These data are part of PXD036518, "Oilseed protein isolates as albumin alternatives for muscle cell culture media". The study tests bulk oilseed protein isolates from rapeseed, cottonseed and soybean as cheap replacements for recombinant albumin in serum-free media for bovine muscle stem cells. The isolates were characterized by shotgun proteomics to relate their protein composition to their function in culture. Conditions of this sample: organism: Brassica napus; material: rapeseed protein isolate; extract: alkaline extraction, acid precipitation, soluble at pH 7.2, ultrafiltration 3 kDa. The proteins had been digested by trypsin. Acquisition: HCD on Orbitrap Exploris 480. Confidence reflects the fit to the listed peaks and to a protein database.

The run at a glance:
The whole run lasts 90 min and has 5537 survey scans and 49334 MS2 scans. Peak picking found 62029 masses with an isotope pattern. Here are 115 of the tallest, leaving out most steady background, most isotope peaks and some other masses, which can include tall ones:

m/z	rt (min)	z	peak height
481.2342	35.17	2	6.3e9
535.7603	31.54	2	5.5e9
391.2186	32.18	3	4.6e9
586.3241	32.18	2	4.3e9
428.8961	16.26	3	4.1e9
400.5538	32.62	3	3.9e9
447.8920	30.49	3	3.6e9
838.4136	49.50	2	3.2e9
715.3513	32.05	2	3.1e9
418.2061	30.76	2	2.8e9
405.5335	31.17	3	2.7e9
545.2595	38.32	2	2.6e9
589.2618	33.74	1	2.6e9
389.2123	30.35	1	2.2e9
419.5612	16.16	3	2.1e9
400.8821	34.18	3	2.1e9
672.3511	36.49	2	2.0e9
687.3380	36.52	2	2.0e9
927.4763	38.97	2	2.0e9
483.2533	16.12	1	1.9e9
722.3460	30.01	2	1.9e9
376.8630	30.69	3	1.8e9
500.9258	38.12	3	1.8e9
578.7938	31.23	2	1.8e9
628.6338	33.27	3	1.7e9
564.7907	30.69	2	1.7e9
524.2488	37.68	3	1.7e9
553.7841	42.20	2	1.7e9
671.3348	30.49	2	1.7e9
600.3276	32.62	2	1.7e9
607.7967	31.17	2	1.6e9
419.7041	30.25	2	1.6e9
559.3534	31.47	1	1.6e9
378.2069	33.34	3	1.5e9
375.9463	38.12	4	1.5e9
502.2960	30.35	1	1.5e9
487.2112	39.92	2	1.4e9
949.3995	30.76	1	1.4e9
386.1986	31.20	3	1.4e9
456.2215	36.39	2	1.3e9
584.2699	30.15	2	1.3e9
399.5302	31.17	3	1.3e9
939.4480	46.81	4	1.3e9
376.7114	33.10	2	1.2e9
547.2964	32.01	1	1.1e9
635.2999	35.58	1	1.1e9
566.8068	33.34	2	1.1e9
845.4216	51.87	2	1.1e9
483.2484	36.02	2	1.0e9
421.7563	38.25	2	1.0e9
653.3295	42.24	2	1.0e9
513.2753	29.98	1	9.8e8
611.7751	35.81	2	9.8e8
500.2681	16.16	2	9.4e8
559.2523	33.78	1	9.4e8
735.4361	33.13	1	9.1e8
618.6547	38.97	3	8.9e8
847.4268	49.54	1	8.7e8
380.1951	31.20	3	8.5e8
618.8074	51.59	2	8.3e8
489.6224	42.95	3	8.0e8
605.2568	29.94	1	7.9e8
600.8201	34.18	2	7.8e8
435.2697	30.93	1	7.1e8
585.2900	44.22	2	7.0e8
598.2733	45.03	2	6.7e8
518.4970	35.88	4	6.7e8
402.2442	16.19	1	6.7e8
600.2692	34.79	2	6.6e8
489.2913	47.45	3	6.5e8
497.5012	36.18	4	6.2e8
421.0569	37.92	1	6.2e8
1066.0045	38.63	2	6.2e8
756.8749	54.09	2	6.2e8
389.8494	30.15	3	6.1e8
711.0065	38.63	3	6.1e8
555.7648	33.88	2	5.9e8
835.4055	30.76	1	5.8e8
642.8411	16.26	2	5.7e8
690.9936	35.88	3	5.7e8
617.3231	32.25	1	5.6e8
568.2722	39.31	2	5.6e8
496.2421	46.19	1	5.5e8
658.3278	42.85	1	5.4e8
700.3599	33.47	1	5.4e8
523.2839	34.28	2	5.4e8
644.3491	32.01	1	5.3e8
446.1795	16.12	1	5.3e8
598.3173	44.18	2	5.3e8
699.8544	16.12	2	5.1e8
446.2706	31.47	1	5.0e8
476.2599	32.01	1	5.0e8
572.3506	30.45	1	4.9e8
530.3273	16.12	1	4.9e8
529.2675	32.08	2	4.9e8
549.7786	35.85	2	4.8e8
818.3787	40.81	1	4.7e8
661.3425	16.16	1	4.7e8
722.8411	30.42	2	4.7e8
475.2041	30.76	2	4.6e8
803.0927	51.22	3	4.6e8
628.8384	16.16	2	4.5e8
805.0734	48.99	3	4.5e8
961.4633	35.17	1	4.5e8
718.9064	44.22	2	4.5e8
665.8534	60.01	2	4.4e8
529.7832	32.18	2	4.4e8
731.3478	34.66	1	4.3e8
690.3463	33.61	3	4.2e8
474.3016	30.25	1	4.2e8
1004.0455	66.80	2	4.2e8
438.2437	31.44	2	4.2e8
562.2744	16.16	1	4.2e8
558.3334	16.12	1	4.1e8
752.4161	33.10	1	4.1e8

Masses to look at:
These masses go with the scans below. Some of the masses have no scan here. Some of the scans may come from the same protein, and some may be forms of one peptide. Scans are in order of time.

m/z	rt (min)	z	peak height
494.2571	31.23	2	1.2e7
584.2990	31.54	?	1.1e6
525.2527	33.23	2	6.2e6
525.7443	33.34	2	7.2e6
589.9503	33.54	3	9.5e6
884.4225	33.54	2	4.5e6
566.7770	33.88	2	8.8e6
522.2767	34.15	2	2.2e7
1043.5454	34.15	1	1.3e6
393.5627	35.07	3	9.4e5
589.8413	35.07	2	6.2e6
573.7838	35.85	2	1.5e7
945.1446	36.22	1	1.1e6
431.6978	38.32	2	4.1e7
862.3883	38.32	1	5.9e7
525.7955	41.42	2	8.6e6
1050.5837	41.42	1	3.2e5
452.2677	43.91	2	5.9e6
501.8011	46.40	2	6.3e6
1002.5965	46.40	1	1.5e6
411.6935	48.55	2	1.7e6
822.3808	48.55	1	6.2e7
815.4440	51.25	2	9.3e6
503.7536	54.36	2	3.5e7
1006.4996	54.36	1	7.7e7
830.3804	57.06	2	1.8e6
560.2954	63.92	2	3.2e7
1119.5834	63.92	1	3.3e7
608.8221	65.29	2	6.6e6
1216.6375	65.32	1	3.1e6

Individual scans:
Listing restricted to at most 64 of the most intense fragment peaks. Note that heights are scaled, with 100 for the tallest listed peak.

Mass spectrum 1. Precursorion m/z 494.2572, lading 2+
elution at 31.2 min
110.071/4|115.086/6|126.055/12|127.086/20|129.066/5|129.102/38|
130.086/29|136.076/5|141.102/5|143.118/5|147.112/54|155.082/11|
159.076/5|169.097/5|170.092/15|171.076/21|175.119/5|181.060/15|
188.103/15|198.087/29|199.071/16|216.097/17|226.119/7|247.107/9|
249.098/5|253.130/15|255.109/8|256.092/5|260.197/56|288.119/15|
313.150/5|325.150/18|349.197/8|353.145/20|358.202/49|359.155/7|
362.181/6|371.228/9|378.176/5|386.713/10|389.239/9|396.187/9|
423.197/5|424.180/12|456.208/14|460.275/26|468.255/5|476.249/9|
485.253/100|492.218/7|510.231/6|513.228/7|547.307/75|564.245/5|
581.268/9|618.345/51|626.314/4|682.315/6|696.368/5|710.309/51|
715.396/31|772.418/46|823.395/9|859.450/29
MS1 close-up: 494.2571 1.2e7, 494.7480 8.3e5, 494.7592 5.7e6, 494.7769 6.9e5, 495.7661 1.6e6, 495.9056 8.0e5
Peptide: QSGPASAEIK
Confidence: very likely
Lower-ranked matches: QSGPASAELK (long shot)
These differ only by I and L, which have the same mass.
Source protein: Protein disulfide-isomerase (HID58_027989, A0ABQ8CTG3)
Peak annotations, assuming the first: 147.11 (y1+), 260.20 (y2+), 389.24 (y3+), 460.28 (y4+), 547.31 (y5+), 618.35 (y6+), 715.40 (y7+), 358.20 (y7++), 772.42 (y8+), 386.71 (y8++), 859.45 (y9+), 216.10 (b2+), 129.10 (y1-H2O+), 130.09 (y1-NH3+), 371.23 (y3-H2O+), 349.20 (y7-H2O++), 198.09 (b2-H2O+), 199.07 (b2-NH3+), 255.11 (b3-H2O+), 256.09 (b3-NH3+), 353.15 (b4-NH3+), 423.20 (b5-H2O+), 424.18 (b5-NH3+), 510.23 (b6-H2O+), 581.27 (b7-H2O+), 710.31 (b8-H2O+), 823.40 (b9-H2O+), 188.10 (a2+), 485.25 (precursor-H2O++), 127.09 (internal-GP-CO), 141.10 (internal-PA-CO), 155.08 (internal-GP), 159.08 (internal-AS), 169.10 (internal-PA), 226.12 (internal-GPA), 288.12 (internal-SAE), 313.15 (internal-SGPA), 359.16 (internal-ASAE), 456.21 (internal-PASAE)

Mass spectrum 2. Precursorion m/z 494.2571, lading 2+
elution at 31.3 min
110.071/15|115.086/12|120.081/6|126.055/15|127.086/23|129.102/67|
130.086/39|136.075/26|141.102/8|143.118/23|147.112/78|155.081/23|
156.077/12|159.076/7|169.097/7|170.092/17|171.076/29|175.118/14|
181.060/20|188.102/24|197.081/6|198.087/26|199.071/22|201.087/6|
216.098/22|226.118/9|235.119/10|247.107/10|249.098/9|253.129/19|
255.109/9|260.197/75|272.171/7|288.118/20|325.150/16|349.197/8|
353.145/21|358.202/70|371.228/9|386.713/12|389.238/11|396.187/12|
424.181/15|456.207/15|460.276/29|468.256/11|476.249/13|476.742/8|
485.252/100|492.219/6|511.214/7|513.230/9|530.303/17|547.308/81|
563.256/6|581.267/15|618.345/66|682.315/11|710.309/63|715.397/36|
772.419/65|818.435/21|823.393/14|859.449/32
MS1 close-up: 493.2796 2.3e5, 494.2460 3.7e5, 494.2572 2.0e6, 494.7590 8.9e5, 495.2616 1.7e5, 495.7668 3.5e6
Same precursor as scan 1 and at about the same time. Shared peaks include scan 1's y4+, y5+, y6+, y7+, y7++, y8+, y8++ and y9+.
Peptide: QSGPASAEIK
Confidence: very likely
Lower-ranked matches: QSGPASAELK (long shot)
These differ only by I and L, which have the same mass.
Source protein: Protein disulfide-isomerase (HID58_027989, A0ABQ8CTG3)
Peak annotations, assuming the first: 147.11 (y1+), 260.20 (y2+), 389.24 (y3+), 460.28 (y4+), 547.31 (y5+), 618.35 (y6+), 715.40 (y7+), 358.20 (y7++), 772.42 (y8+), 386.71 (y8++), 859.45 (y9+), 216.10 (b2+), 129.10 (y1-H2O+), 130.09 (y1-NH3+), 371.23 (y3-H2O+), 349.20 (y7-H2O++), 198.09 (b2-H2O+), 199.07 (b2-NH3+), 255.11 (b3-H2O+), 353.15 (b4-NH3+), 424.18 (b5-NH3+), 511.21 (b6-NH3+), 581.27 (b7-H2O+), 710.31 (b8-H2O+), 823.39 (b9-H2O+), 188.10 (a2+), 485.25 (precursor-H2O++), 127.09 (internal-GP-CO), 141.10 (internal-PA-CO), 155.08 (internal-GP), 159.08 (internal-AS), 169.10 (internal-PA), 201.09 (internal-AE), 226.12 (internal-GPA), 288.12 (internal-SAE), 456.21 (internal-PASAE)

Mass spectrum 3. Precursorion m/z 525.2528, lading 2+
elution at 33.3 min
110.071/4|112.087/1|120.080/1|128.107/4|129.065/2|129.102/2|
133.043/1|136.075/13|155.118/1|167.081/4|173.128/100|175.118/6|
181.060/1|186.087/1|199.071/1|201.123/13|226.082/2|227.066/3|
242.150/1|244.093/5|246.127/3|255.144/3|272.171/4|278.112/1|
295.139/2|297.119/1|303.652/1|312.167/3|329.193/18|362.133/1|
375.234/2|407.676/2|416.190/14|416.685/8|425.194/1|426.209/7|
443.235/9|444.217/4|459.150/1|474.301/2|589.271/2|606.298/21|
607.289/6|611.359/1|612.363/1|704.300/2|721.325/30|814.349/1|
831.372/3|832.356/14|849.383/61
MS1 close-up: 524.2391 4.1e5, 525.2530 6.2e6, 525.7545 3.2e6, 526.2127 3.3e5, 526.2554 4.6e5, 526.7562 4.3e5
Peptide: SIQDYNGPR
Confidence: near certain
Source protein: Protein disulfide-isomerase (HID58_027989, A0ABQ8CTG3)
Peak annotations: 175.12 (y1+), 272.17 (y2+), 329.19 (y3+), 443.24 (y4+), 606.30 (y5+), 303.65 (y5++), 849.38 (y7+), 425.19 (y7++), 201.12 (b2+), 255.14 (y2-NH3+), 312.17 (y3-NH3+), 426.21 (y4-NH3+), 295.14 (y5-NH3++), 831.37 (y7-H2O+), 832.36 (y7-NH3+), 416.19 (y7-H2O++), 416.69 (y7-NH3++), 173.13 (a2+), 242.15 (internal-IQ), 244.09 (internal-QD), 278.11 (internal-YN), 112.09 (imm. R-NH3), 136.08 (imm. Y)

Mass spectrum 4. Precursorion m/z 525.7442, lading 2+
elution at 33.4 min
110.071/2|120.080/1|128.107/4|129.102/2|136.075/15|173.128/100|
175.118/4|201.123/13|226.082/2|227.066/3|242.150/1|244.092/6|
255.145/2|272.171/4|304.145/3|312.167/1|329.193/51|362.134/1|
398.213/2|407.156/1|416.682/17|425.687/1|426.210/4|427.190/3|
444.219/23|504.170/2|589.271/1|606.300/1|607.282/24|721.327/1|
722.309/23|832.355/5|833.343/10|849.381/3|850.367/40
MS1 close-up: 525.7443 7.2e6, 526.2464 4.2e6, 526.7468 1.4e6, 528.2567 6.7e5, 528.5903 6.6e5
Compared with scan 3, the neutral mass is about 0.98 Da heavier. Shared peaks include scan 3's b2+, y1+, y2+ and y3+. Shifted by that mass, divided by the ion's charge: that scan's y4+ to 444.22, y5++ to 304.15, y7+ to 850.37, y7++ to 425.69.
Peptide: SIQDYN[Deamidated]GPR
Confidence: near certain
Source protein: Protein disulfide-isomerase (HID58_027989, A0ABQ8CTG3)
Peak annotations: 175.12 (y1+), 272.17 (y2+), 329.19 (y3+), 444.22 (y4+), 304.15 (y5++), 850.37 (y7+), 425.69 (y7++), 201.12 (b2+), 255.15 (y2-NH3+), 312.17 (y3-NH3+), 426.21 (y4-H2O+), 832.36 (y7-H2O+), 833.34 (y7-NH3+), 416.68 (y7-H2O++), 173.13 (a2+), 242.15 (internal-IQ), 244.09 (internal-QD), 407.16 (internal-QDY), 136.08 (imm. Y)

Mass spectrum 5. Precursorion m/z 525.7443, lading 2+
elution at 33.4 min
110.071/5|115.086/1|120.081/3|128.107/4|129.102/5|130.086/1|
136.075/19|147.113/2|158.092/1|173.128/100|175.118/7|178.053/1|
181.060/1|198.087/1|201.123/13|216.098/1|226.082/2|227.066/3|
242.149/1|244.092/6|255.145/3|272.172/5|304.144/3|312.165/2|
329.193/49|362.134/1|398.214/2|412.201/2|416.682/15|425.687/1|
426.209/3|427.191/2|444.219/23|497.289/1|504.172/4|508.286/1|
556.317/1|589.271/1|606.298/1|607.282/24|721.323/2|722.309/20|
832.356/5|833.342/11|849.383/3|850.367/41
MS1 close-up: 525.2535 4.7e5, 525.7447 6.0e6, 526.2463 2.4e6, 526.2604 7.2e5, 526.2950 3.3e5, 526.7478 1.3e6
The same precursor as scan 4 and at about the same time. The peaks in common include scan 4's b2+, y1+, y2+, y3+, y4+, y5++, y7+ and y7++.
Peptide: SIQDYN[Deamidated]GPR
Confidence: near certain
Source protein: Protein disulfide-isomerase (HID58_027989, A0ABQ8CTG3)
Peak annotations: 175.12 (y1+), 272.17 (y2+), 329.19 (y3+), 444.22 (y4+), 304.14 (y5++), 850.37 (y7+), 425.69 (y7++), 201.12 (b2+), 158.09 (y1-NH3+), 255.15 (y2-NH3+), 312.17 (y3-NH3+), 426.21 (y4-H2O+), 427.19 (y4-NH3+), 832.36 (y7-H2O+), 833.34 (y7-NH3+), 416.68 (y7-H2O++), 173.13 (a2+), 216.10 (internal-QD-CO), 242.15 (internal-IQ), 244.09 (internal-QD), 136.08 (imm. Y)

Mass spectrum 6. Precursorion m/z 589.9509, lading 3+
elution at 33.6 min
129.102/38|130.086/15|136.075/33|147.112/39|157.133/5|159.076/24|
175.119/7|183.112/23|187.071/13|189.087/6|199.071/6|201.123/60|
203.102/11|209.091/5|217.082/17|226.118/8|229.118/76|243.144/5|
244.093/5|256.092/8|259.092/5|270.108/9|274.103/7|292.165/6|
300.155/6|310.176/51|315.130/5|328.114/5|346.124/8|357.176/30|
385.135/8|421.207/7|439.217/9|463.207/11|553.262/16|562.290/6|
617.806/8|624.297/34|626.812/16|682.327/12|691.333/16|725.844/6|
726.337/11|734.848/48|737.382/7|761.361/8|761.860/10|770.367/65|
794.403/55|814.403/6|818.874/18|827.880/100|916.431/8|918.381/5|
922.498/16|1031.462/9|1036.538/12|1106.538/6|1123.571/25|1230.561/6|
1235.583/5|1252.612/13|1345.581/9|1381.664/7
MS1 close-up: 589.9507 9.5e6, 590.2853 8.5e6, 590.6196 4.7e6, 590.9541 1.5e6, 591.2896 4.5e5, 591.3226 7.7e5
Peptide: IDASEESNKGIANEYK
Confidence: near certain
Source protein: Protein disulfide-isomerase (HID58_027989, A0ABQ8CTG3)
Peak annotations: 147.11 (y1+), 310.18 (y2+), 439.22 (y3+), 553.26 (y4+), 624.30 (y5+), 737.38 (y6+), 794.40 (y7+), 922.50 (y8+), 1036.54 (y9+), 1123.57 (y10+), 562.29 (y10++), 1252.61 (y11+), 626.81 (y11++), 1381.66 (y12+), 691.33 (y12++), 734.85 (y13++), 770.37 (y14++), 827.88 (y15++), 229.12 (b2+), 300.16 (b3+), 1031.46 (b10+), 129.10 (y1-H2O+), 130.09 (y1-NH3+), 292.17 (y2-H2O+), 421.21 (y3-H2O+), 1106.54 (y10-NH3+), 1235.58 (y11-NH3+), 617.81 (y11-H2O++), 682.33 (y12-H2O++), 725.84 (y13-H2O++), 726.34 (y13-NH3++), 761.36 (y14-H2O++), 761.86 (y14-NH3++), 818.87 (y15-H2O++), 201.12 (a2+), 159.08 (internal-AS), 187.07 (internal-DA), 189.09 (internal-SE-CO), 199.07 (internal-SE-H2O), 217.08 (internal-SE), 243.14 (internal-NK), 244.09 (internal-NE), 256.09 (internal-DAS-H2O), 259.09 (internal-EE), 274.10 (internal-DAS), 315.13 (internal-ANE), 328.11 (internal-SEE-H2O), 346.12 (internal-SEE), 136.08 (imm. Y)

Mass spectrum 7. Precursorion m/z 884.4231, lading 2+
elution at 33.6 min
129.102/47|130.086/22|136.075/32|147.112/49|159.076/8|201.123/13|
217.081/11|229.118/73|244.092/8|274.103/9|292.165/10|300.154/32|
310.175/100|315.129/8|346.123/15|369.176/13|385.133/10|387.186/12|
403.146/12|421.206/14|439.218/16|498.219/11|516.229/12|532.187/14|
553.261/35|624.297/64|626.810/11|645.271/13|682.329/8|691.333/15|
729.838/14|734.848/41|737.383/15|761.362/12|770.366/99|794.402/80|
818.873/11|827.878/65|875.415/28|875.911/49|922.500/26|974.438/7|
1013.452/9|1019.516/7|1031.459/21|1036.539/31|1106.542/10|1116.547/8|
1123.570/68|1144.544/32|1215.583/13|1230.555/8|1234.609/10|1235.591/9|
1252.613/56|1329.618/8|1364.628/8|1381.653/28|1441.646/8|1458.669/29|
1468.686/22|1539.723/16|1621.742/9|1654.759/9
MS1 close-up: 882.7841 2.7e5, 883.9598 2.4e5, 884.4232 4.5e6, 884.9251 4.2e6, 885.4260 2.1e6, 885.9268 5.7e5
The same neutral mass as scan 6, in a different charge state and at about the same time. Recurring here: scan 6's y10+, y11+, y11++, y12+, y12++, y13++, y14++ and y15++.
Peptide: IDASEESNKGIANEYK
Confidence: near certain
Source protein: Protein disulfide-isomerase (HID58_027989, A0ABQ8CTG3)
Peak annotations: 147.11 (y1+), 310.18 (y2+), 439.22 (y3+), 553.26 (y4+), 624.30 (y5+), 737.38 (y6+), 794.40 (y7+), 922.50 (y8+), 1036.54 (y9+), 1123.57 (y10+), 1252.61 (y11+), 626.81 (y11++), 1381.65 (y12+), 691.33 (y12++), 1468.69 (y13+), 734.85 (y13++), 1539.72 (y14+), 770.37 (y14++), 1654.76 (y15+), 827.88 (y15++), 229.12 (b2+), 300.15 (b3+), 387.19 (b4+), 516.23 (b5+), 645.27 (b6+), 974.44 (b9+), 1031.46 (b10+), 1144.54 (b11+), 1215.58 (b12+), 1329.62 (b13+), 1458.67 (b14+), 729.84 (b14++), 1621.74 (b15+), 129.10 (y1-H2O+), 130.09 (y1-NH3+), 292.17 (y2-H2O+), 421.21 (y3-H2O+), 1019.52 (y9-NH3+), 1106.54 (y10-NH3+), 1234.61 (y11-H2O+), 1235.59 (y11-NH3+), 1364.63 (y12-NH3+), 682.33 (y12-H2O++), 761.36 (y14-H2O++), 818.87 (y15-H2O++), 369.18 (b4-H2O+), 498.22 (b5-H2O+), 1013.45 (b10-H2O+), 1441.65 (b14-NH3+), 201.12 (a2+), 1116.55 (a11+), 875.42 (precursor-H2O++), 875.91 (precursor-NH3++), 159.08 (internal-AS), 217.08 (internal-SE), 244.09 (internal-NE), 274.10 (internal-DAS), 315.13 (internal-ANE), 346.12 (internal-SEE), 403.15 (internal-DASE), 136.08 (imm. Y)

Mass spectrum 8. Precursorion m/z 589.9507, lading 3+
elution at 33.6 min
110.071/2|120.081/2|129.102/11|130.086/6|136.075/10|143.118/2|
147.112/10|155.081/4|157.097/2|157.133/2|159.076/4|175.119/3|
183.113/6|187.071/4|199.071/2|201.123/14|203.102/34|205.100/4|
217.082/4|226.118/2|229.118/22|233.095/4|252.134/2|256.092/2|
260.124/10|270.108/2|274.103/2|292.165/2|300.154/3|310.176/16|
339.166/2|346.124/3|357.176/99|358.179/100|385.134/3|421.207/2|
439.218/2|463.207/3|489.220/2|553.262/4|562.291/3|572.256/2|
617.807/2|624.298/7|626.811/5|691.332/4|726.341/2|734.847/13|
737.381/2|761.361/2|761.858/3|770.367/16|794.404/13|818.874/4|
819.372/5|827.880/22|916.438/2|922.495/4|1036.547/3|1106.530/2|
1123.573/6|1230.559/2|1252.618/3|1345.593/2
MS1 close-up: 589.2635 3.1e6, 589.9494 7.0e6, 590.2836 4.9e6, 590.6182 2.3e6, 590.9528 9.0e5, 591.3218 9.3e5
The same precursor as scan 6 and at about the same time. Recurring here: that scan's y10+, y10++, y11+, y11++, y12++, y13++, y14++ and y15++.
Peptide: IDASEESNKGIANEYK
Confidence: near certain
Source protein: Protein disulfide-isomerase (HID58_027989, A0ABQ8CTG3)
Peak annotations: 147.11 (y1+), 310.18 (y2+), 439.22 (y3+), 553.26 (y4+), 624.30 (y5+), 737.38 (y6+), 794.40 (y7+), 922.50 (y8+), 1036.55 (y9+), 1123.57 (y10+), 562.29 (y10++), 1252.62 (y11+), 626.81 (y11++), 691.33 (y12++), 734.85 (y13++), 770.37 (y14++), 827.88 (y15++), 229.12 (b2+), 300.15 (b3+), 129.10 (y1-H2O+), 130.09 (y1-NH3+), 292.17 (y2-H2O+), 421.21 (y3-H2O+), 617.81 (y11-H2O++), 726.34 (y13-NH3++), 761.36 (y14-H2O++), 761.86 (y14-NH3++), 818.87 (y15-H2O++), 819.37 (y15-NH3++), 201.12 (a2+), 256.09 (internal-DAS-H2O), 274.10 (internal-DAS), 346.12 (internal-SEE), 136.08 (imm. Y)

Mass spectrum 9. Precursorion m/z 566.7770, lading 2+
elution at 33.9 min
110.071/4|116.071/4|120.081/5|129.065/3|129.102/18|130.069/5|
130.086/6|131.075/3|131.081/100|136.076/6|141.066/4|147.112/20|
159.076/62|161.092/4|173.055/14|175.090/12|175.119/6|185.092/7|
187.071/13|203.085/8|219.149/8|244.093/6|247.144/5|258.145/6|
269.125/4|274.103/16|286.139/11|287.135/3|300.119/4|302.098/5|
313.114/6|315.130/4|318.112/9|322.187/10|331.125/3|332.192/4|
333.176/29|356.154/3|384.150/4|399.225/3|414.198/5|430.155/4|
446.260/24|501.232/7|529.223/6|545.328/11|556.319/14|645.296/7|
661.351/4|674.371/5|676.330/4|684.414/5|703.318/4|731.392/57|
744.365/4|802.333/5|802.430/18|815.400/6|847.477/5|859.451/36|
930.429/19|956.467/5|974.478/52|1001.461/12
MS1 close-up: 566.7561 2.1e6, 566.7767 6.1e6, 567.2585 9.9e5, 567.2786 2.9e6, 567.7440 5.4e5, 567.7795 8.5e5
Peptide: SADGAGEVIGEK
Confidence: near certain
Source protein: Protein disulfide-isomerase (HID58_027989, A0ABQ8CTG3)
Peak annotations: 147.11 (y1+), 333.18 (y3+), 446.26 (y4+), 545.33 (y5+), 674.37 (y6+), 731.39 (y7+), 802.43 (y8+), 859.45 (y9+), 974.48 (y10+), 159.08 (b2+), 274.10 (b3+), 331.13 (b4+), 129.10 (y1-H2O+), 130.09 (y1-NH3+), 258.15 (y2-H2O+), 956.47 (y10-H2O+), 141.07 (b2-H2O+), 313.11 (b4-H2O+), 384.15 (b5-H2O+), 131.08 (a2+), 129.07 (internal-GA), 173.06 (internal-DG), 244.09 (internal-ADG), 315.13 (internal-ADGA), 399.23 (internal-GEVI)
Further peaks fit a co-eluting peptide: ADVYKPNLGR (2+), giving 175.12 (y1+), 187.07 (b2+), 286.14 (b3+), 556.32 (y5+), 684.41 (y6+), 847.48 (y7+)

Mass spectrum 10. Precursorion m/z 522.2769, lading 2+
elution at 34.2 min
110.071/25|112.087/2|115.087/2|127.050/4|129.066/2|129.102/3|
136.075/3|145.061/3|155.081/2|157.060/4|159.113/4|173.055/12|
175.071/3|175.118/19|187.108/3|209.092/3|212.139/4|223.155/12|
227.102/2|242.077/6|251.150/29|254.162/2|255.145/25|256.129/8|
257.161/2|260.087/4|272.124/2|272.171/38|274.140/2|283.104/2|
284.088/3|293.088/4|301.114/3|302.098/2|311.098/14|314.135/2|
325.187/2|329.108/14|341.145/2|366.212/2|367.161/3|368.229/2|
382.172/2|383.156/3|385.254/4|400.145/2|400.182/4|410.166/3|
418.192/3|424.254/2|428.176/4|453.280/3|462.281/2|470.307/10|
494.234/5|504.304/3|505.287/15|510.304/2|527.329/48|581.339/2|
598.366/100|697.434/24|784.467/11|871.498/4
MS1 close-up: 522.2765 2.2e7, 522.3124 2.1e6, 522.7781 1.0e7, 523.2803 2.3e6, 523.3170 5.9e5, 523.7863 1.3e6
Peptide: GDSSVAGPVVR
Confidence: near certain
Source protein: a variant or close relative of Protein disulfide-isomerase (HID58_027989, A0ABQ8CTG3)
Peak annotations: 175.12 (y1+), 470.31 (y4+), 527.33 (y5+), 598.37 (y6+), 697.43 (y7+), 784.47 (y8+), 871.50 (y9+), 173.06 (b2+), 260.09 (b3+), 257.16 (y2-NH3+), 453.28 (y4-NH3+), 510.30 (y5-NH3+), 581.34 (y6-NH3+), 242.08 (b3-H2O+), 329.11 (b4-H2O+), 428.18 (b5-H2O+), 145.06 (a2+), 129.07 (internal-AG), 155.08 (internal-GP), 157.06 (internal-SS-H2O), 159.11 (internal-SV-CO), 175.07 (internal-SS), 187.11 (internal-SV), 256.13 (internal-SSV-H2O), 274.14 (internal-SSV), 325.19 (internal-VAGP), 112.09 (imm. R-NH3)

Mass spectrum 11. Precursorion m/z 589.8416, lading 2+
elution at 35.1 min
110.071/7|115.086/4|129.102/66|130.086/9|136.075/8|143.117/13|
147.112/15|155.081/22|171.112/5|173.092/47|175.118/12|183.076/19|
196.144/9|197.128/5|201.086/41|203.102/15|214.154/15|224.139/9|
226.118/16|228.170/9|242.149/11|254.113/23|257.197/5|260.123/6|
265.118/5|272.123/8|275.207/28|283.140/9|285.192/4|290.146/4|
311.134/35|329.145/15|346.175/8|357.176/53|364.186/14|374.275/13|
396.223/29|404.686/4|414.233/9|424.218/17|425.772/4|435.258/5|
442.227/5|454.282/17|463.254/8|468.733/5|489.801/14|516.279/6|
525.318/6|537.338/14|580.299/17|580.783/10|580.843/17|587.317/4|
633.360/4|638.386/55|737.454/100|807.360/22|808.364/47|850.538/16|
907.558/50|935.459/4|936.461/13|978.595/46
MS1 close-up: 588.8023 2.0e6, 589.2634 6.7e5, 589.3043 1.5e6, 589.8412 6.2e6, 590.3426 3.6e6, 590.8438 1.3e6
Peptide: EAAGIVTYVKK
Confidence: near certain
Source protein: Protein disulfide-isomerase (HID58_027989, A0ABQ8CTG3)
Peak annotations: 147.11 (y1+), 275.21 (y2+), 374.28 (y3+), 537.34 (y4+), 638.39 (y5+), 737.45 (y6+), 850.54 (y7+), 425.77 (y7++), 907.56 (y8+), 454.28 (y8++), 978.60 (y9+), 489.80 (y9++), 525.32 (y10++), 201.09 (b2+), 272.12 (b3+), 329.15 (b4+), 442.23 (b5+), 129.10 (y1-H2O+), 130.09 (y1-NH3+), 257.20 (y2-H2O+), 183.08 (b2-H2O+), 254.11 (b3-H2O+), 311.13 (b4-H2O+), 424.22 (b5-H2O+), 173.09 (a2+), 414.23 (a5+), 143.12 (internal-GI-CO), 171.11 (internal-GI), 228.17 (internal-VK), 242.15 (internal-AGI), 265.12 (internal-TY), 346.18 (internal-VTY-H2O), 364.19 (internal-VTY), 463.25 (internal-VTYV), 136.08 (imm. Y)

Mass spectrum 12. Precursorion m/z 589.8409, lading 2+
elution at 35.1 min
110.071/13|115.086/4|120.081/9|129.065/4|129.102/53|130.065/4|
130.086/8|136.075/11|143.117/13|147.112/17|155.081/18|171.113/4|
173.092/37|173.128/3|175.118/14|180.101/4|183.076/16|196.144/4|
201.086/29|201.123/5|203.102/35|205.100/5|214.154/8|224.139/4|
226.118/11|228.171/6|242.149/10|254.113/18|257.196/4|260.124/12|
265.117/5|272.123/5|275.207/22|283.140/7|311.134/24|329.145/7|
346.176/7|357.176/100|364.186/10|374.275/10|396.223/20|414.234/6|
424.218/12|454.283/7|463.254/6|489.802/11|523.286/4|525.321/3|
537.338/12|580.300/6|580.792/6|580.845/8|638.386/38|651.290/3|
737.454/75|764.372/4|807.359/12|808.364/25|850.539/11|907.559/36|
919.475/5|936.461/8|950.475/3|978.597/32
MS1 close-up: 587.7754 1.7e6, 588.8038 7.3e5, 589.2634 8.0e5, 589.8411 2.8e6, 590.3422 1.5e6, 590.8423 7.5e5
Same precursor as scan 11 and at about the same time. Recurring here: scan 11's y5+, y6+, y7+, y8+, y8++, y9+, y9++ and y10++.
Peptide: EAAGIVTYVKK
Confidence: near certain
Source protein: Protein disulfide-isomerase (HID58_027989, A0ABQ8CTG3)
Peak annotations: 147.11 (y1+), 275.21 (y2+), 374.28 (y3+), 537.34 (y4+), 638.39 (y5+), 737.45 (y6+), 850.54 (y7+), 907.56 (y8+), 454.28 (y8++), 978.60 (y9+), 489.80 (y9++), 525.32 (y10++), 201.09 (b2+), 272.12 (b3+), 329.15 (b4+), 129.10 (y1-H2O+), 130.09 (y1-NH3+), 257.20 (y2-H2O+), 183.08 (b2-H2O+), 254.11 (b3-H2O+), 311.13 (b4-H2O+), 424.22 (b5-H2O+), 523.29 (b6-H2O+), 173.09 (a2+), 129.07 (internal-AG), 143.12 (internal-GI-CO), 171.11 (internal-GI), 173.13 (internal-VT-CO), 201.12 (internal-VT), 228.17 (internal-VK), 242.15 (internal-AGI), 265.12 (internal-TY), 346.18 (internal-VTY-H2O), 364.19 (internal-VTY), 463.25 (internal-VTYV), 136.08 (imm. Y)

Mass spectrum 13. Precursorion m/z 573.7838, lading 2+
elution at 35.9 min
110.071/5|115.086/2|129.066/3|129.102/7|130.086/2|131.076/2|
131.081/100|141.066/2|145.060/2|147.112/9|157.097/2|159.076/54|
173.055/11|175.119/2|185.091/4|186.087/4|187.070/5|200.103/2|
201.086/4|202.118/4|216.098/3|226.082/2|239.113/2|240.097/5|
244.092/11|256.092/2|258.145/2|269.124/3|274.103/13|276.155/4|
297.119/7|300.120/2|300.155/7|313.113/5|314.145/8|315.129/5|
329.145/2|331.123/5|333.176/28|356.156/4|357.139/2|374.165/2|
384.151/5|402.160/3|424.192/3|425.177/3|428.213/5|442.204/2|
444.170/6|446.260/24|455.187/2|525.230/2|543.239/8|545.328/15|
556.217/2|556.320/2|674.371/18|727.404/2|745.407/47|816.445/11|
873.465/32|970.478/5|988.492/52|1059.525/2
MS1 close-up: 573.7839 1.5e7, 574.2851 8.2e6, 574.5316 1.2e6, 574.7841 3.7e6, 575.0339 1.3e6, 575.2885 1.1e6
Peptide: SADGAAEVIGEK
Confidence: near certain
Source protein: a variant or close relative of Protein disulfide-isomerase (HID58_027989, A0ABQ8CTG3)
Peak annotations: 147.11 (y1+), 276.16 (y2+), 333.18 (y3+), 446.26 (y4+), 545.33 (y5+), 674.37 (y6+), 745.41 (y7+), 816.45 (y8+), 873.47 (y9+), 988.49 (y10+), 1059.53 (y11+), 159.08 (b2+), 274.10 (b3+), 331.12 (b4+), 402.16 (b5+), 129.10 (y1-H2O+), 130.09 (y1-NH3+), 258.15 (y2-H2O+), 727.40 (y7-H2O+), 970.48 (y10-H2O+), 141.07 (b2-H2O+), 256.09 (b3-H2O+), 313.11 (b4-H2O+), 384.15 (b5-H2O+), 455.19 (b6-H2O+), 131.08 (a2+), 374.17 (a5+), 129.07 (internal-GA), 145.06 (internal-DG-CO), 173.06 (internal-DG), 187.07 (internal-AD), 200.10 (internal-GAA), 201.09 (internal-AE), 244.09 (internal-ADG), 300.16 (internal-AEV), 315.13 (internal-ADGA), 329.15 (internal-GAAE)

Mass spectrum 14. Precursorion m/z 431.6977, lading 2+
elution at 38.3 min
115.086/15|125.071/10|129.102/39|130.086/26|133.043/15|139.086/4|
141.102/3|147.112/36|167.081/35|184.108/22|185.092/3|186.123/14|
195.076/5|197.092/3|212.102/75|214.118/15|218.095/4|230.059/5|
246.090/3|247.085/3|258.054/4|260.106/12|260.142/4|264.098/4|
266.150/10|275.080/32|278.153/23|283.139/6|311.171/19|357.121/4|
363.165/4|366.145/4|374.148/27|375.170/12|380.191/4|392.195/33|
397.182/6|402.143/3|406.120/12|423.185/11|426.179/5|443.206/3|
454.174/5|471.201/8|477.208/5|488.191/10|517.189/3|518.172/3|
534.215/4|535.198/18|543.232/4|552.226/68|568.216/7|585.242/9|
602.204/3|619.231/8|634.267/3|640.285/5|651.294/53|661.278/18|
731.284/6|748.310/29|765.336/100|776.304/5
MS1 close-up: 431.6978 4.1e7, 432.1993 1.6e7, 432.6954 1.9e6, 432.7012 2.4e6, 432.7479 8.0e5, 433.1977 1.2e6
Peptide: PNVC[Carbamidomethyl]NMK
Confidence: near certain
Source protein: Napin-1A (P24565)
Peak annotations: 147.11 (y1+), 278.15 (y2+), 392.20 (y3+), 552.23 (y4+), 651.29 (y5+), 765.34 (y6+), 212.10 (b2+), 311.17 (b3+), 471.20 (b4+), 585.24 (b5+), 129.10 (y1-H2O+), 130.09 (y1-NH3+), 260.14 (y2-H2O+), 375.17 (y3-NH3+), 534.22 (y4-H2O+), 535.20 (y4-NH3+), 634.27 (y5-NH3+), 748.31 (y6-NH3+), 195.08 (b2-NH3+), 454.17 (b4-NH3+), 568.22 (b5-NH3+), 184.11 (a2+), 443.21 (a4+), 423.19 (precursor-NH3++), 186.12 (internal-NV-CO), 214.12 (internal-NV), 218.10 (internal-NM-CO), 246.09 (internal-NM), 247.09 (internal-C[Carbamidomethyl]N-CO), 260.11 (internal-VC[Carbamidomethyl]), 275.08 (internal-C[Carbamidomethyl]N), 374.15 (internal-NVC[Carbamidomethyl]), 406.12 (internal-C[Carbamidomethyl]NM), 488.19 (internal-NVC[Carbamidomethyl]N), 133.04 (imm. C(cam))

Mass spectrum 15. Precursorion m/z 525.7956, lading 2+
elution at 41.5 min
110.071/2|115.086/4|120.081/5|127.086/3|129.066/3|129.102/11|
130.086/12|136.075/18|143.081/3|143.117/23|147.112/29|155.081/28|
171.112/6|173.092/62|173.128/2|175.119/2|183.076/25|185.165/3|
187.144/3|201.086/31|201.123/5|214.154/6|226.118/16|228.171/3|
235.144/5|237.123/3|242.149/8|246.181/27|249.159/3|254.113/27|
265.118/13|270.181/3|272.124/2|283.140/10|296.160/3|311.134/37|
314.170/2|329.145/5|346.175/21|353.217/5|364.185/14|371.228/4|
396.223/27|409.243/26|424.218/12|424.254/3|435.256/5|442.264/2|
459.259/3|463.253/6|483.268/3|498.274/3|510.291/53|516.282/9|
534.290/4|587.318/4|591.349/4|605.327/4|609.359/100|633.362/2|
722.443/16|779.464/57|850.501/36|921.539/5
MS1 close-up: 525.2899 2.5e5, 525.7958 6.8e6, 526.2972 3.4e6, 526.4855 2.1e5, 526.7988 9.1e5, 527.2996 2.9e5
Against scan 12, this peptide measures about 128.09 Da lighter. The peaks in common include that scan's b2+, b3+, b4+ and y1+. Moved by the same mass: that scan's y3+ to 246.18 (y2+ here), y4+ to 409.24 (y3+ here), y5+ to 510.29 (y4+ here), y6+ to 609.36 (y5+ here), y7+ to 722.44 (y6+ here).
Peptide: EAAGIVTYVK
Confidence: near certain
Source protein: Protein disulfide-isomerase (HID58_027989, A0ABQ8CTG3)
Peak annotations: 147.11 (y1+), 246.18 (y2+), 409.24 (y3+), 510.29 (y4+), 609.36 (y5+), 722.44 (y6+), 779.46 (y7+), 850.50 (y8+), 921.54 (y9+), 201.09 (b2+), 272.12 (b3+), 329.15 (b4+), 129.10 (y1-H2O+), 130.09 (y1-NH3+), 228.17 (y2-H2O+), 591.35 (y5-H2O+), 183.08 (b2-H2O+), 254.11 (b3-H2O+), 311.13 (b4-H2O+), 424.22 (b5-H2O+), 173.09 (a2+), 115.09 (internal-AA-CO), 129.07 (internal-AG), 143.08 (internal-AA), 143.12 (internal-GI-CO), 171.11 (internal-GI), 173.13 (internal-VT-CO), 201.12 (internal-VT), 237.12 (internal-TY-CO), 242.15 (internal-AGI), 265.12 (internal-TY), 270.18 (internal-GIV), 346.18 (internal-VTY-H2O), 364.19 (internal-VTY), 371.23 (internal-GIVT), 463.25 (internal-VTYV), 136.08 (imm. Y)

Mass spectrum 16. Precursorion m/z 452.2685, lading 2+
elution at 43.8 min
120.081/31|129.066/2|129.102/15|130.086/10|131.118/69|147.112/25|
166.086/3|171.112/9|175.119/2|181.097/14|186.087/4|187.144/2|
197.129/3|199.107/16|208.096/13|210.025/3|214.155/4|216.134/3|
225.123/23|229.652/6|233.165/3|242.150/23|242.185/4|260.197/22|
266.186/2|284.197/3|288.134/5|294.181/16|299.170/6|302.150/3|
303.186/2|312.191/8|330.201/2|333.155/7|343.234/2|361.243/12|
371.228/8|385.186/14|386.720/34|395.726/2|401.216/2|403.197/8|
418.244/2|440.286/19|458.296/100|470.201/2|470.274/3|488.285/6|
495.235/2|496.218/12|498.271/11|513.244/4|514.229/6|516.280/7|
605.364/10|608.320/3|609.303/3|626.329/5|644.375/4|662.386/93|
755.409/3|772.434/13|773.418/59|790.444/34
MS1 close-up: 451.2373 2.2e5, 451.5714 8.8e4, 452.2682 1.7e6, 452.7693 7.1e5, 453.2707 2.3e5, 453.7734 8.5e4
Peptide: IQGFPTIK
Confidence: near certain
Source protein: Protein disulfide-isomerase (HID58_027989, A0ABQ8CTG3)
Peak annotations: 147.11 (y1+), 260.20 (y2+), 361.24 (y3+), 458.30 (y4+), 229.65 (y4++), 605.36 (y5+), 303.19 (y5++), 662.39 (y6+), 790.44 (y7+), 395.73 (y7++), 242.15 (b2+), 299.17 (b3+), 129.10 (y1-H2O+), 130.09 (y1-NH3+), 242.19 (y2-H2O+), 343.23 (y3-H2O+), 440.29 (y4-H2O+), 294.18 (y5-H2O++), 644.38 (y6-H2O+), 772.43 (y7-H2O+), 773.42 (y7-NH3+), 386.72 (y7-H2O++), 225.12 (b2-NH3+), 626.33 (b6-H2O+), 214.16 (a2+), 171.11 (internal-PT-CO), 181.10 (internal-PT-H2O), 186.09 (internal-QG), 199.11 (internal-PT), 302.15 (internal-GFP), 312.19 (internal-PTI), 333.16 (internal-QGF), 403.20 (internal-GFPT), 120.08 (imm. F)

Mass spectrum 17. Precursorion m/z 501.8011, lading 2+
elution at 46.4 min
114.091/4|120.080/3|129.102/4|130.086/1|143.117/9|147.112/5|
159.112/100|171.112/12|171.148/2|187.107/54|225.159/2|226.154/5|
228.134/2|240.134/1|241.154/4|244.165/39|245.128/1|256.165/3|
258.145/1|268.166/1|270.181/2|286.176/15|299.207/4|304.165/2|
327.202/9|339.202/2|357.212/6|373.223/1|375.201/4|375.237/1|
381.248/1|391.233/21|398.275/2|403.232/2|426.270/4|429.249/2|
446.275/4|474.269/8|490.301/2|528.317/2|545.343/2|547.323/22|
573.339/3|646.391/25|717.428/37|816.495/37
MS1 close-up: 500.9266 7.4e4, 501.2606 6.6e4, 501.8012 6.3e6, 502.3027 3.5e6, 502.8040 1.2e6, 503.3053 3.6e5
Peptide: SVVAVGVFPK
Confidence: near certain
Source protein: Protein disulfide-isomerase (HID58_027989, A0ABQ8CTG3)
Peak annotations: 147.11 (y1+), 244.17 (y2+), 391.23 (y3+), 490.30 (y4+), 547.32 (y5+), 646.39 (y6+), 717.43 (y7+), 816.50 (y8+), 187.11 (b2+), 286.18 (b3+), 357.21 (b4+), 129.10 (y1-H2O+), 130.09 (y1-NH3+), 226.15 (y2-H2O+), 373.22 (y3-H2O+), 268.17 (b3-H2O+), 339.20 (b4-H2O+), 159.11 (a2+), 143.12 (internal-VA-CO), 171.11 (internal-VA), 228.13 (internal-AVG), 245.13 (internal-FP), 256.17 (internal-VGV), 270.18 (internal-VVA), 304.17 (internal-GVF), 327.20 (internal-VAVG), 403.23 (internal-VGVF), 120.08 (imm. F)

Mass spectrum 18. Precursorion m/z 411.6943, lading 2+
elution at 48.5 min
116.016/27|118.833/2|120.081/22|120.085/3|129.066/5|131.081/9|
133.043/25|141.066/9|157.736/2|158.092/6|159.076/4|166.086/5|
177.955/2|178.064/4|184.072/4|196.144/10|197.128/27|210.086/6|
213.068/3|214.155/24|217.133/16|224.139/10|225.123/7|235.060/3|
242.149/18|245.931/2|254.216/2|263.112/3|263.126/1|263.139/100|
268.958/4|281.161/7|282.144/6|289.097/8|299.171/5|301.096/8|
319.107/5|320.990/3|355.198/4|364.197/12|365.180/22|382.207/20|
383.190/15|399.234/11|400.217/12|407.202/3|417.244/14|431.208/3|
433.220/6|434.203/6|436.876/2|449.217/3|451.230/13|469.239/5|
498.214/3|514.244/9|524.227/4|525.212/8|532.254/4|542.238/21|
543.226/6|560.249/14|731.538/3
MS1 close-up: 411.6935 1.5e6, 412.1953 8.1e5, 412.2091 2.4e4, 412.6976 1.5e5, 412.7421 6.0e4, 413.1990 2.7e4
Peptide: QIGTC[Carbamidomethyl]PF
Confidence: near certain
Source protein: Napin-1A (P24565)
Peak annotations: 166.09 (y1+), 263.14 (y2+), 242.15 (b2+), 299.17 (b3+), 400.22 (b4+), 560.25 (b5+), 224.14 (b2-H2O+), 225.12 (b2-NH3+), 281.16 (b3-H2O+), 282.14 (b3-NH3+), 382.21 (b4-H2O+), 383.19 (b4-NH3+), 542.24 (b5-H2O+), 543.23 (b5-NH3+), 214.16 (a2+), 532.25 (a5+), 131.08 (internal-GT-CO), 141.07 (internal-GT-H2O), 159.08 (internal-GT), 301.10 (internal-GTC[Carbamidomethyl]-H2O), 319.11 (internal-GTC[Carbamidomethyl]), 120.08 (imm. F), 133.04 (imm. C(cam))

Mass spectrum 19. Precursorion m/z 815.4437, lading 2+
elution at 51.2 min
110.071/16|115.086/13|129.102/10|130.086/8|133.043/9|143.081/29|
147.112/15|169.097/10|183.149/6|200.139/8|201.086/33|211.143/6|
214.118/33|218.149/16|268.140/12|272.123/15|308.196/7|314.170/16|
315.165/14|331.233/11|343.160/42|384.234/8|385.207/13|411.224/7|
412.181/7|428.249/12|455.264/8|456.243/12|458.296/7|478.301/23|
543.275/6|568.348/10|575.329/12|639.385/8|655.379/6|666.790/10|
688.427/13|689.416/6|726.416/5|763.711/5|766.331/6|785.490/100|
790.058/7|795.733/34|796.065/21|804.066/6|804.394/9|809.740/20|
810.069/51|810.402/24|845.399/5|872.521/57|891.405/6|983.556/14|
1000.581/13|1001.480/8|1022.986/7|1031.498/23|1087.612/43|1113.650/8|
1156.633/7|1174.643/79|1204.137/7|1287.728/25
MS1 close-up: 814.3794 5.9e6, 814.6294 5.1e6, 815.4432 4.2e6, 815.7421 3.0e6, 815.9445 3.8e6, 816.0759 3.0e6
Peptide: AAAELSSQSPPIFLAK
Confidence: near certain
Source protein: Protein disulfide-isomerase (HID58_027989, A0ABQ8CTG3)
Peak annotations: 147.11 (y1+), 218.15 (y2+), 331.23 (y3+), 478.30 (y4+), 785.49 (y7+), 872.52 (y8+), 1000.58 (y9+), 1087.61 (y10+), 1174.64 (y11+), 1287.73 (y12+), 143.08 (b2+), 214.12 (b3+), 343.16 (b4+), 456.24 (b5+), 543.28 (b6+), 845.40 (b9+), 129.10 (y1-H2O+), 130.09 (y1-NH3+), 200.14 (y2-H2O+), 428.25 (y8-NH3++), 983.56 (y9-NH3+), 1156.63 (y11-H2O+), 115.09 (a2+), 315.17 (a4+), 183.15 (internal-PI-CO), 201.09 (internal-AE), 211.14 (internal-PI), 272.12 (internal-AAE), 308.20 (internal-PPI), 314.17 (internal-AEL), 385.21 (internal-AAEL), 455.26 (internal-PPIF), 568.35 (internal-PPIFL), 639.39 (internal-PPIFLA)

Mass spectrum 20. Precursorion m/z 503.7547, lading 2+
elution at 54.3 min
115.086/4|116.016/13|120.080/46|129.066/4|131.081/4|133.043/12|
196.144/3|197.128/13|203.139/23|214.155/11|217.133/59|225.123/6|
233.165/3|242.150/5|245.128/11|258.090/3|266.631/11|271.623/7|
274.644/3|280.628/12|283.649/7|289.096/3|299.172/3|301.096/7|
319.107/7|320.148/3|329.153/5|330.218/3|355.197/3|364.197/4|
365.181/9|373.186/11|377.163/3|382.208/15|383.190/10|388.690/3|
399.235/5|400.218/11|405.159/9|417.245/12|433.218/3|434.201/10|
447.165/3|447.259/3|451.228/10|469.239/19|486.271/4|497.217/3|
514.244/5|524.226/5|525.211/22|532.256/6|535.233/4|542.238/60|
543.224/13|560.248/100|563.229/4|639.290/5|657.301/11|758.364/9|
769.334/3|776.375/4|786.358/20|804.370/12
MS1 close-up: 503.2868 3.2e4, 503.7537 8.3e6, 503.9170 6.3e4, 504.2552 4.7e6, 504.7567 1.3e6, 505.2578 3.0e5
Relative to scan 18, the neutral mass is about 184.12 Da heavier. The peaks in common include that scan's b2+, b3+, b4+ and b5+. Shifted by that mass: scan 18's y2+ to 447.26 (y4+ here).
Peptide: QIGTC[Carbamidomethyl]PFIA
Confidence: near certain
Source protein: Napin-1A (P24565)
Peak annotations: 203.14 (y2+), 447.26 (y4+), 242.15 (b2+), 299.17 (b3+), 400.22 (b4+), 560.25 (b5+), 657.30 (b6+), 804.37 (b7+), 225.12 (b2-NH3+), 382.21 (b4-H2O+), 383.19 (b4-NH3+), 542.24 (b5-H2O+), 543.22 (b5-NH3+), 639.29 (b6-H2O+), 786.36 (b7-H2O+), 214.16 (a2+), 532.26 (a5+), 776.38 (a7+), 217.13 (internal-PF-CO), 245.13 (internal-PF), 258.09 (internal-C[Carbamidomethyl]P), 301.10 (internal-GTC[Carbamidomethyl]-H2O), 319.11 (internal-GTC[Carbamidomethyl]), 405.16 (internal-C[Carbamidomethyl]PF), 120.08 (imm. F), 133.04 (imm. C(cam))

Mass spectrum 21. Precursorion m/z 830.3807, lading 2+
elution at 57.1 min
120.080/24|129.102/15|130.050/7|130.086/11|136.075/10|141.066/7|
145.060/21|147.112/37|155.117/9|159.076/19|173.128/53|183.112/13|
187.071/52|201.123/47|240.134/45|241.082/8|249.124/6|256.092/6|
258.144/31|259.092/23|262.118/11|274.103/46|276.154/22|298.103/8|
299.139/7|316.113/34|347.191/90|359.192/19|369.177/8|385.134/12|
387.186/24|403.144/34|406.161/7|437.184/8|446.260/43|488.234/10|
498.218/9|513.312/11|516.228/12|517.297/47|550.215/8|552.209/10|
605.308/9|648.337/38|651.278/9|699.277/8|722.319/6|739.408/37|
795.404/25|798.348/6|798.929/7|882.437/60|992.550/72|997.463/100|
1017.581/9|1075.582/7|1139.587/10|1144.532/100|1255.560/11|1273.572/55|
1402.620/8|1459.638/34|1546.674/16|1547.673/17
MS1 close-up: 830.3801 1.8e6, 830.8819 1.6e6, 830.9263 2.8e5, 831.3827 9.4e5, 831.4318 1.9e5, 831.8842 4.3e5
Peptide: LSGEEFDSFMAVAEK
Confidence: near certain
Source protein: a variant or close relative of Protein disulfide-isomerase (HID58_027989, A0ABQ8CTG3)
Peak annotations: 147.11 (y1+), 276.15 (y2+), 347.19 (y3+), 446.26 (y4+), 517.30 (y5+), 648.34 (y6+), 795.40 (y7+), 882.44 (y8+), 997.46 (y9+), 1144.53 (y10+), 1273.57 (y11+), 1402.62 (y12+), 1459.64 (y13+), 1546.67 (y14+), 201.12 (b2+), 258.14 (b3+), 387.19 (b4+), 516.23 (b5+), 129.10 (y1-H2O+), 130.09 (y1-NH3+), 1255.56 (y11-H2O+), 183.11 (b2-H2O+), 240.13 (b3-H2O+), 369.18 (b4-H2O+), 498.22 (b5-H2O+), 173.13 (a2+), 359.19 (a4+), 488.23 (a5+), 145.06 (internal-SG), 159.08 (internal-GE-CO), 187.07 (internal-GE), 241.08 (internal-EE-H2O), 256.09 (internal-SGE-H2O), 259.09 (internal-EE), 274.10 (internal-SGE), 298.10 (internal-GEE-H2O), 316.11 (internal-GEE), 403.14 (internal-SGEE), 406.16 (internal-EEF), 437.18 (internal-SFMA), 120.08 (imm. F), 1547.67 (y14+ isotope)
Further peaks fit a co-eluting peptide: GGFLFM[Oxidation]PGVPEPIQR (2+), giving 262.12 (b3+), 513.31 (y4+), 739.41 (y6+), 992.55 (y9+), 1139.59 (y10+)

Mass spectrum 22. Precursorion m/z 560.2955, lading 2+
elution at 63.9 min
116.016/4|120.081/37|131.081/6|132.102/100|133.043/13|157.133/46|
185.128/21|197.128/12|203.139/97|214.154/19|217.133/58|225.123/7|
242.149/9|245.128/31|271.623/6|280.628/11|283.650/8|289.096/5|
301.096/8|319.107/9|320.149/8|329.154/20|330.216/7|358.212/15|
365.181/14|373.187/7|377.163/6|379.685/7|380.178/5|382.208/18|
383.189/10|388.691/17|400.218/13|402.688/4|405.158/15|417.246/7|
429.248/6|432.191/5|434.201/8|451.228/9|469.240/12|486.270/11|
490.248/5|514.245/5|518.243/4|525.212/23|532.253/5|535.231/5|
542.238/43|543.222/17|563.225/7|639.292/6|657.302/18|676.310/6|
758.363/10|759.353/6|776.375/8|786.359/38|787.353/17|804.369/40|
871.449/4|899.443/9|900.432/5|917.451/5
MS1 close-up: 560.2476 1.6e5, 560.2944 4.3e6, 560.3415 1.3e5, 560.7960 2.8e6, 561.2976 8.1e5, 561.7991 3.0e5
Compared with scan 20, the neutral mass is about 113.08 Da heavier. Recurring here: scan 20's b2+, b4+, b6+ and b7+.
Peptide: QIGTC[Carbamidomethyl]PFIAI
Confidence: near certain
Source protein: Napin-1A (P24565)
Peak annotations: 132.10 (y1+), 203.14 (y2+), 242.15 (b2+), 400.22 (b4+), 657.30 (b6+), 804.37 (b7+), 917.45 (b8+), 185.13 (y2-H2O+), 225.12 (b2-NH3+), 382.21 (b4-H2O+), 383.19 (b4-NH3+), 542.24 (b5-H2O+), 543.22 (b5-NH3+), 639.29 (b6-H2O+), 786.36 (b7-H2O+), 899.44 (b8-H2O+), 900.43 (b8-NH3+), 214.15 (a2+), 776.38 (a7+), 217.13 (internal-PF-CO), 245.13 (internal-PF), 301.10 (internal-GTC[Carbamidomethyl]-H2O), 319.11 (internal-GTC[Carbamidomethyl]), 358.21 (internal-PFI), 405.16 (internal-C[Carbamidomethyl]PF), 429.25 (internal-PFIA), 432.19 (internal-IGTC[Carbamidomethyl]), 518.24 (internal-C[Carbamidomethyl]PFI), 120.08 (imm. F), 133.04 (imm. C(cam))

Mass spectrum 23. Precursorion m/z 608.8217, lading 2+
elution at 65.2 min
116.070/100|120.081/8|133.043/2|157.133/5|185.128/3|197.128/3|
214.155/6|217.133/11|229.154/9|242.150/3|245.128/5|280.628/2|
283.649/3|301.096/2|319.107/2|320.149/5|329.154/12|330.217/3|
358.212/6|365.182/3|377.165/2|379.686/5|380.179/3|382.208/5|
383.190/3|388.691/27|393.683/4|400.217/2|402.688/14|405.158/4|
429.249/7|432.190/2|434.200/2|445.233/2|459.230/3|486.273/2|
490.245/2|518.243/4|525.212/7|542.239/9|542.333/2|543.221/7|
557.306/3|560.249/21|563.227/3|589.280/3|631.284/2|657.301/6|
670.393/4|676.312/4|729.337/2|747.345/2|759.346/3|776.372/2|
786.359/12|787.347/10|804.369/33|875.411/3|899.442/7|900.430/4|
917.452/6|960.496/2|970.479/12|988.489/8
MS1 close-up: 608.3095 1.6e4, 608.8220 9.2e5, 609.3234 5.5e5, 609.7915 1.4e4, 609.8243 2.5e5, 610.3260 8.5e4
Against scan 22, the neutral mass is about 97.05 Da heavier. The peaks in common include scan 22's b2+, b4+, b6+, b7+ and b8+. Moved by the same mass: scan 22's y1+ to 229.15 (y2+ here).
Peptide: QIGTC[Carbamidomethyl]PFIAIP
Confidence: near certain
Source protein: Napin-1A (P24565)
Peak annotations: 116.07 (y1+), 229.15 (y2+), 242.15 (b2+), 400.22 (b4+), 560.25 (b5+), 657.30 (b6+), 804.37 (b7+), 917.45 (b8+), 988.49 (b9+), 382.21 (b4-H2O+), 383.19 (b4-NH3+), 542.24 (b5-H2O+), 543.22 (b5-NH3+), 786.36 (b7-H2O+), 787.35 (b7-NH3+), 899.44 (b8-H2O+), 900.43 (b8-NH3+), 970.48 (b9-H2O+), 214.16 (a2+), 776.37 (a7+), 960.50 (a9+), 157.13 (internal-IA-CO), 185.13 (internal-IA), 217.13 (internal-PF-CO), 245.13 (internal-PF), 301.10 (internal-GTC[Carbamidomethyl]-H2O), 319.11 (internal-GTC[Carbamidomethyl]), 358.21 (internal-PFI), 405.16 (internal-C[Carbamidomethyl]PF), 429.25 (internal-PFIA), 432.19 (internal-IGTC[Carbamidomethyl]), 518.24 (internal-C[Carbamidomethyl]PFI), 542.33 (internal-PFIAI), 120.08 (imm. F), 133.04 (imm. C(cam))

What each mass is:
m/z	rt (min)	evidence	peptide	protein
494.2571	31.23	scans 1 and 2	QSGPASAEIK	Protein disulfide-isomerase (A0ABQ8CTG3)
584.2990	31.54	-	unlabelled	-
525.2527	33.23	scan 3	SIQDYNGPR	Protein disulfide-isomerase (A0ABQ8CTG3)
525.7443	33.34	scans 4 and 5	SIQDYN[Deamidated]GPR	Protein disulfide-isomerase (A0ABQ8CTG3)
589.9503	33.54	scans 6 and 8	IDASEESNKGIANEYK	Protein disulfide-isomerase (A0ABQ8CTG3)
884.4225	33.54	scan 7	IDASEESNKGIANEYK	Protein disulfide-isomerase (A0ABQ8CTG3)
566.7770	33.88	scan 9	SADGAGEVIGEK	Protein disulfide-isomerase (A0ABQ8CTG3)
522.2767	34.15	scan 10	GDSSVAGPVVR	a variant or close relative of Protein disulfide-isomerase (A0ABQ8CTG3)
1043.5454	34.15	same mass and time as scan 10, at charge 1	GDSSVAGPVVR	a variant or close relative of Protein disulfide-isomerase (A0ABQ8CTG3)
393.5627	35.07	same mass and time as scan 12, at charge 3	EAAGIVTYVKK	Protein disulfide-isomerase (A0ABQ8CTG3)
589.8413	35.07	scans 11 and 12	EAAGIVTYVKK	Protein disulfide-isomerase (A0ABQ8CTG3)
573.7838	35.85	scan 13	SADGAAEVIGEK	a variant or close relative of Protein disulfide-isomerase (A0ABQ8CTG3)
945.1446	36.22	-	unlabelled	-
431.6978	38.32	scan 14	PNVC[Carbamidomethyl]NMK	Napin-1A (P24565)
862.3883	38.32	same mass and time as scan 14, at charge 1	PNVC[Carbamidomethyl]NMK	Napin-1A (P24565)
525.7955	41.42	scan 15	EAAGIVTYVK	Protein disulfide-isomerase (A0ABQ8CTG3)
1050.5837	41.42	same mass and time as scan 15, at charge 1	EAAGIVTYVK	Protein disulfide-isomerase (A0ABQ8CTG3)
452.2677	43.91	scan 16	IQGFPTIK	Protein disulfide-isomerase (A0ABQ8CTG3)
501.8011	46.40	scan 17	SVVAVGVFPK	Protein disulfide-isomerase (A0ABQ8CTG3)
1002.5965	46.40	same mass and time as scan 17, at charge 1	SVVAVGVFPK	Protein disulfide-isomerase (A0ABQ8CTG3)
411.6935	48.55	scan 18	QIGTC[Carbamidomethyl]PF	Napin-1A (P24565)
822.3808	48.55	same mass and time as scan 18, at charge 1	QIGTC[Carbamidomethyl]PF	Napin-1A (P24565)
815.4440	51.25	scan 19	AAAELSSQSPPIFLAK	Protein disulfide-isomerase (A0ABQ8CTG3)
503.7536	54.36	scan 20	QIGTC[Carbamidomethyl]PFIA	Napin-1A (P24565)
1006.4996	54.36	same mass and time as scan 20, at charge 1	QIGTC[Carbamidomethyl]PFIA	Napin-1A (P24565)
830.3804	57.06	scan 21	LSGEEFDSFMAVAEK	a variant or close relative of Protein disulfide-isomerase (A0ABQ8CTG3)
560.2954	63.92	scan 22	QIGTC[Carbamidomethyl]PFIAI	Napin-1A (P24565)
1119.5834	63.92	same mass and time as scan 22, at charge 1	QIGTC[Carbamidomethyl]PFIAI	Napin-1A (P24565)
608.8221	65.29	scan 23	QIGTC[Carbamidomethyl]PFIAIP	Napin-1A (P24565)
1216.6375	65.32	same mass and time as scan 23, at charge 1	QIGTC[Carbamidomethyl]PFIAIP	Napin-1A (P24565)

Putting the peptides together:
- Scans 1, 2, 3, 4, 5, 6, 7, 8, 9, 10, 11, 12, 13, 15, 16, 17, 19 and 21: 12 peptides of Protein disulfide-isomerase (HID58_027989, A0ABQ8CTG3) or of its close relatives.
- Scans 14, 18, 20, 22 and 23: 5 peptides of Napin-1A (P24565). These scans cover residues 90-107 of its 110 residues.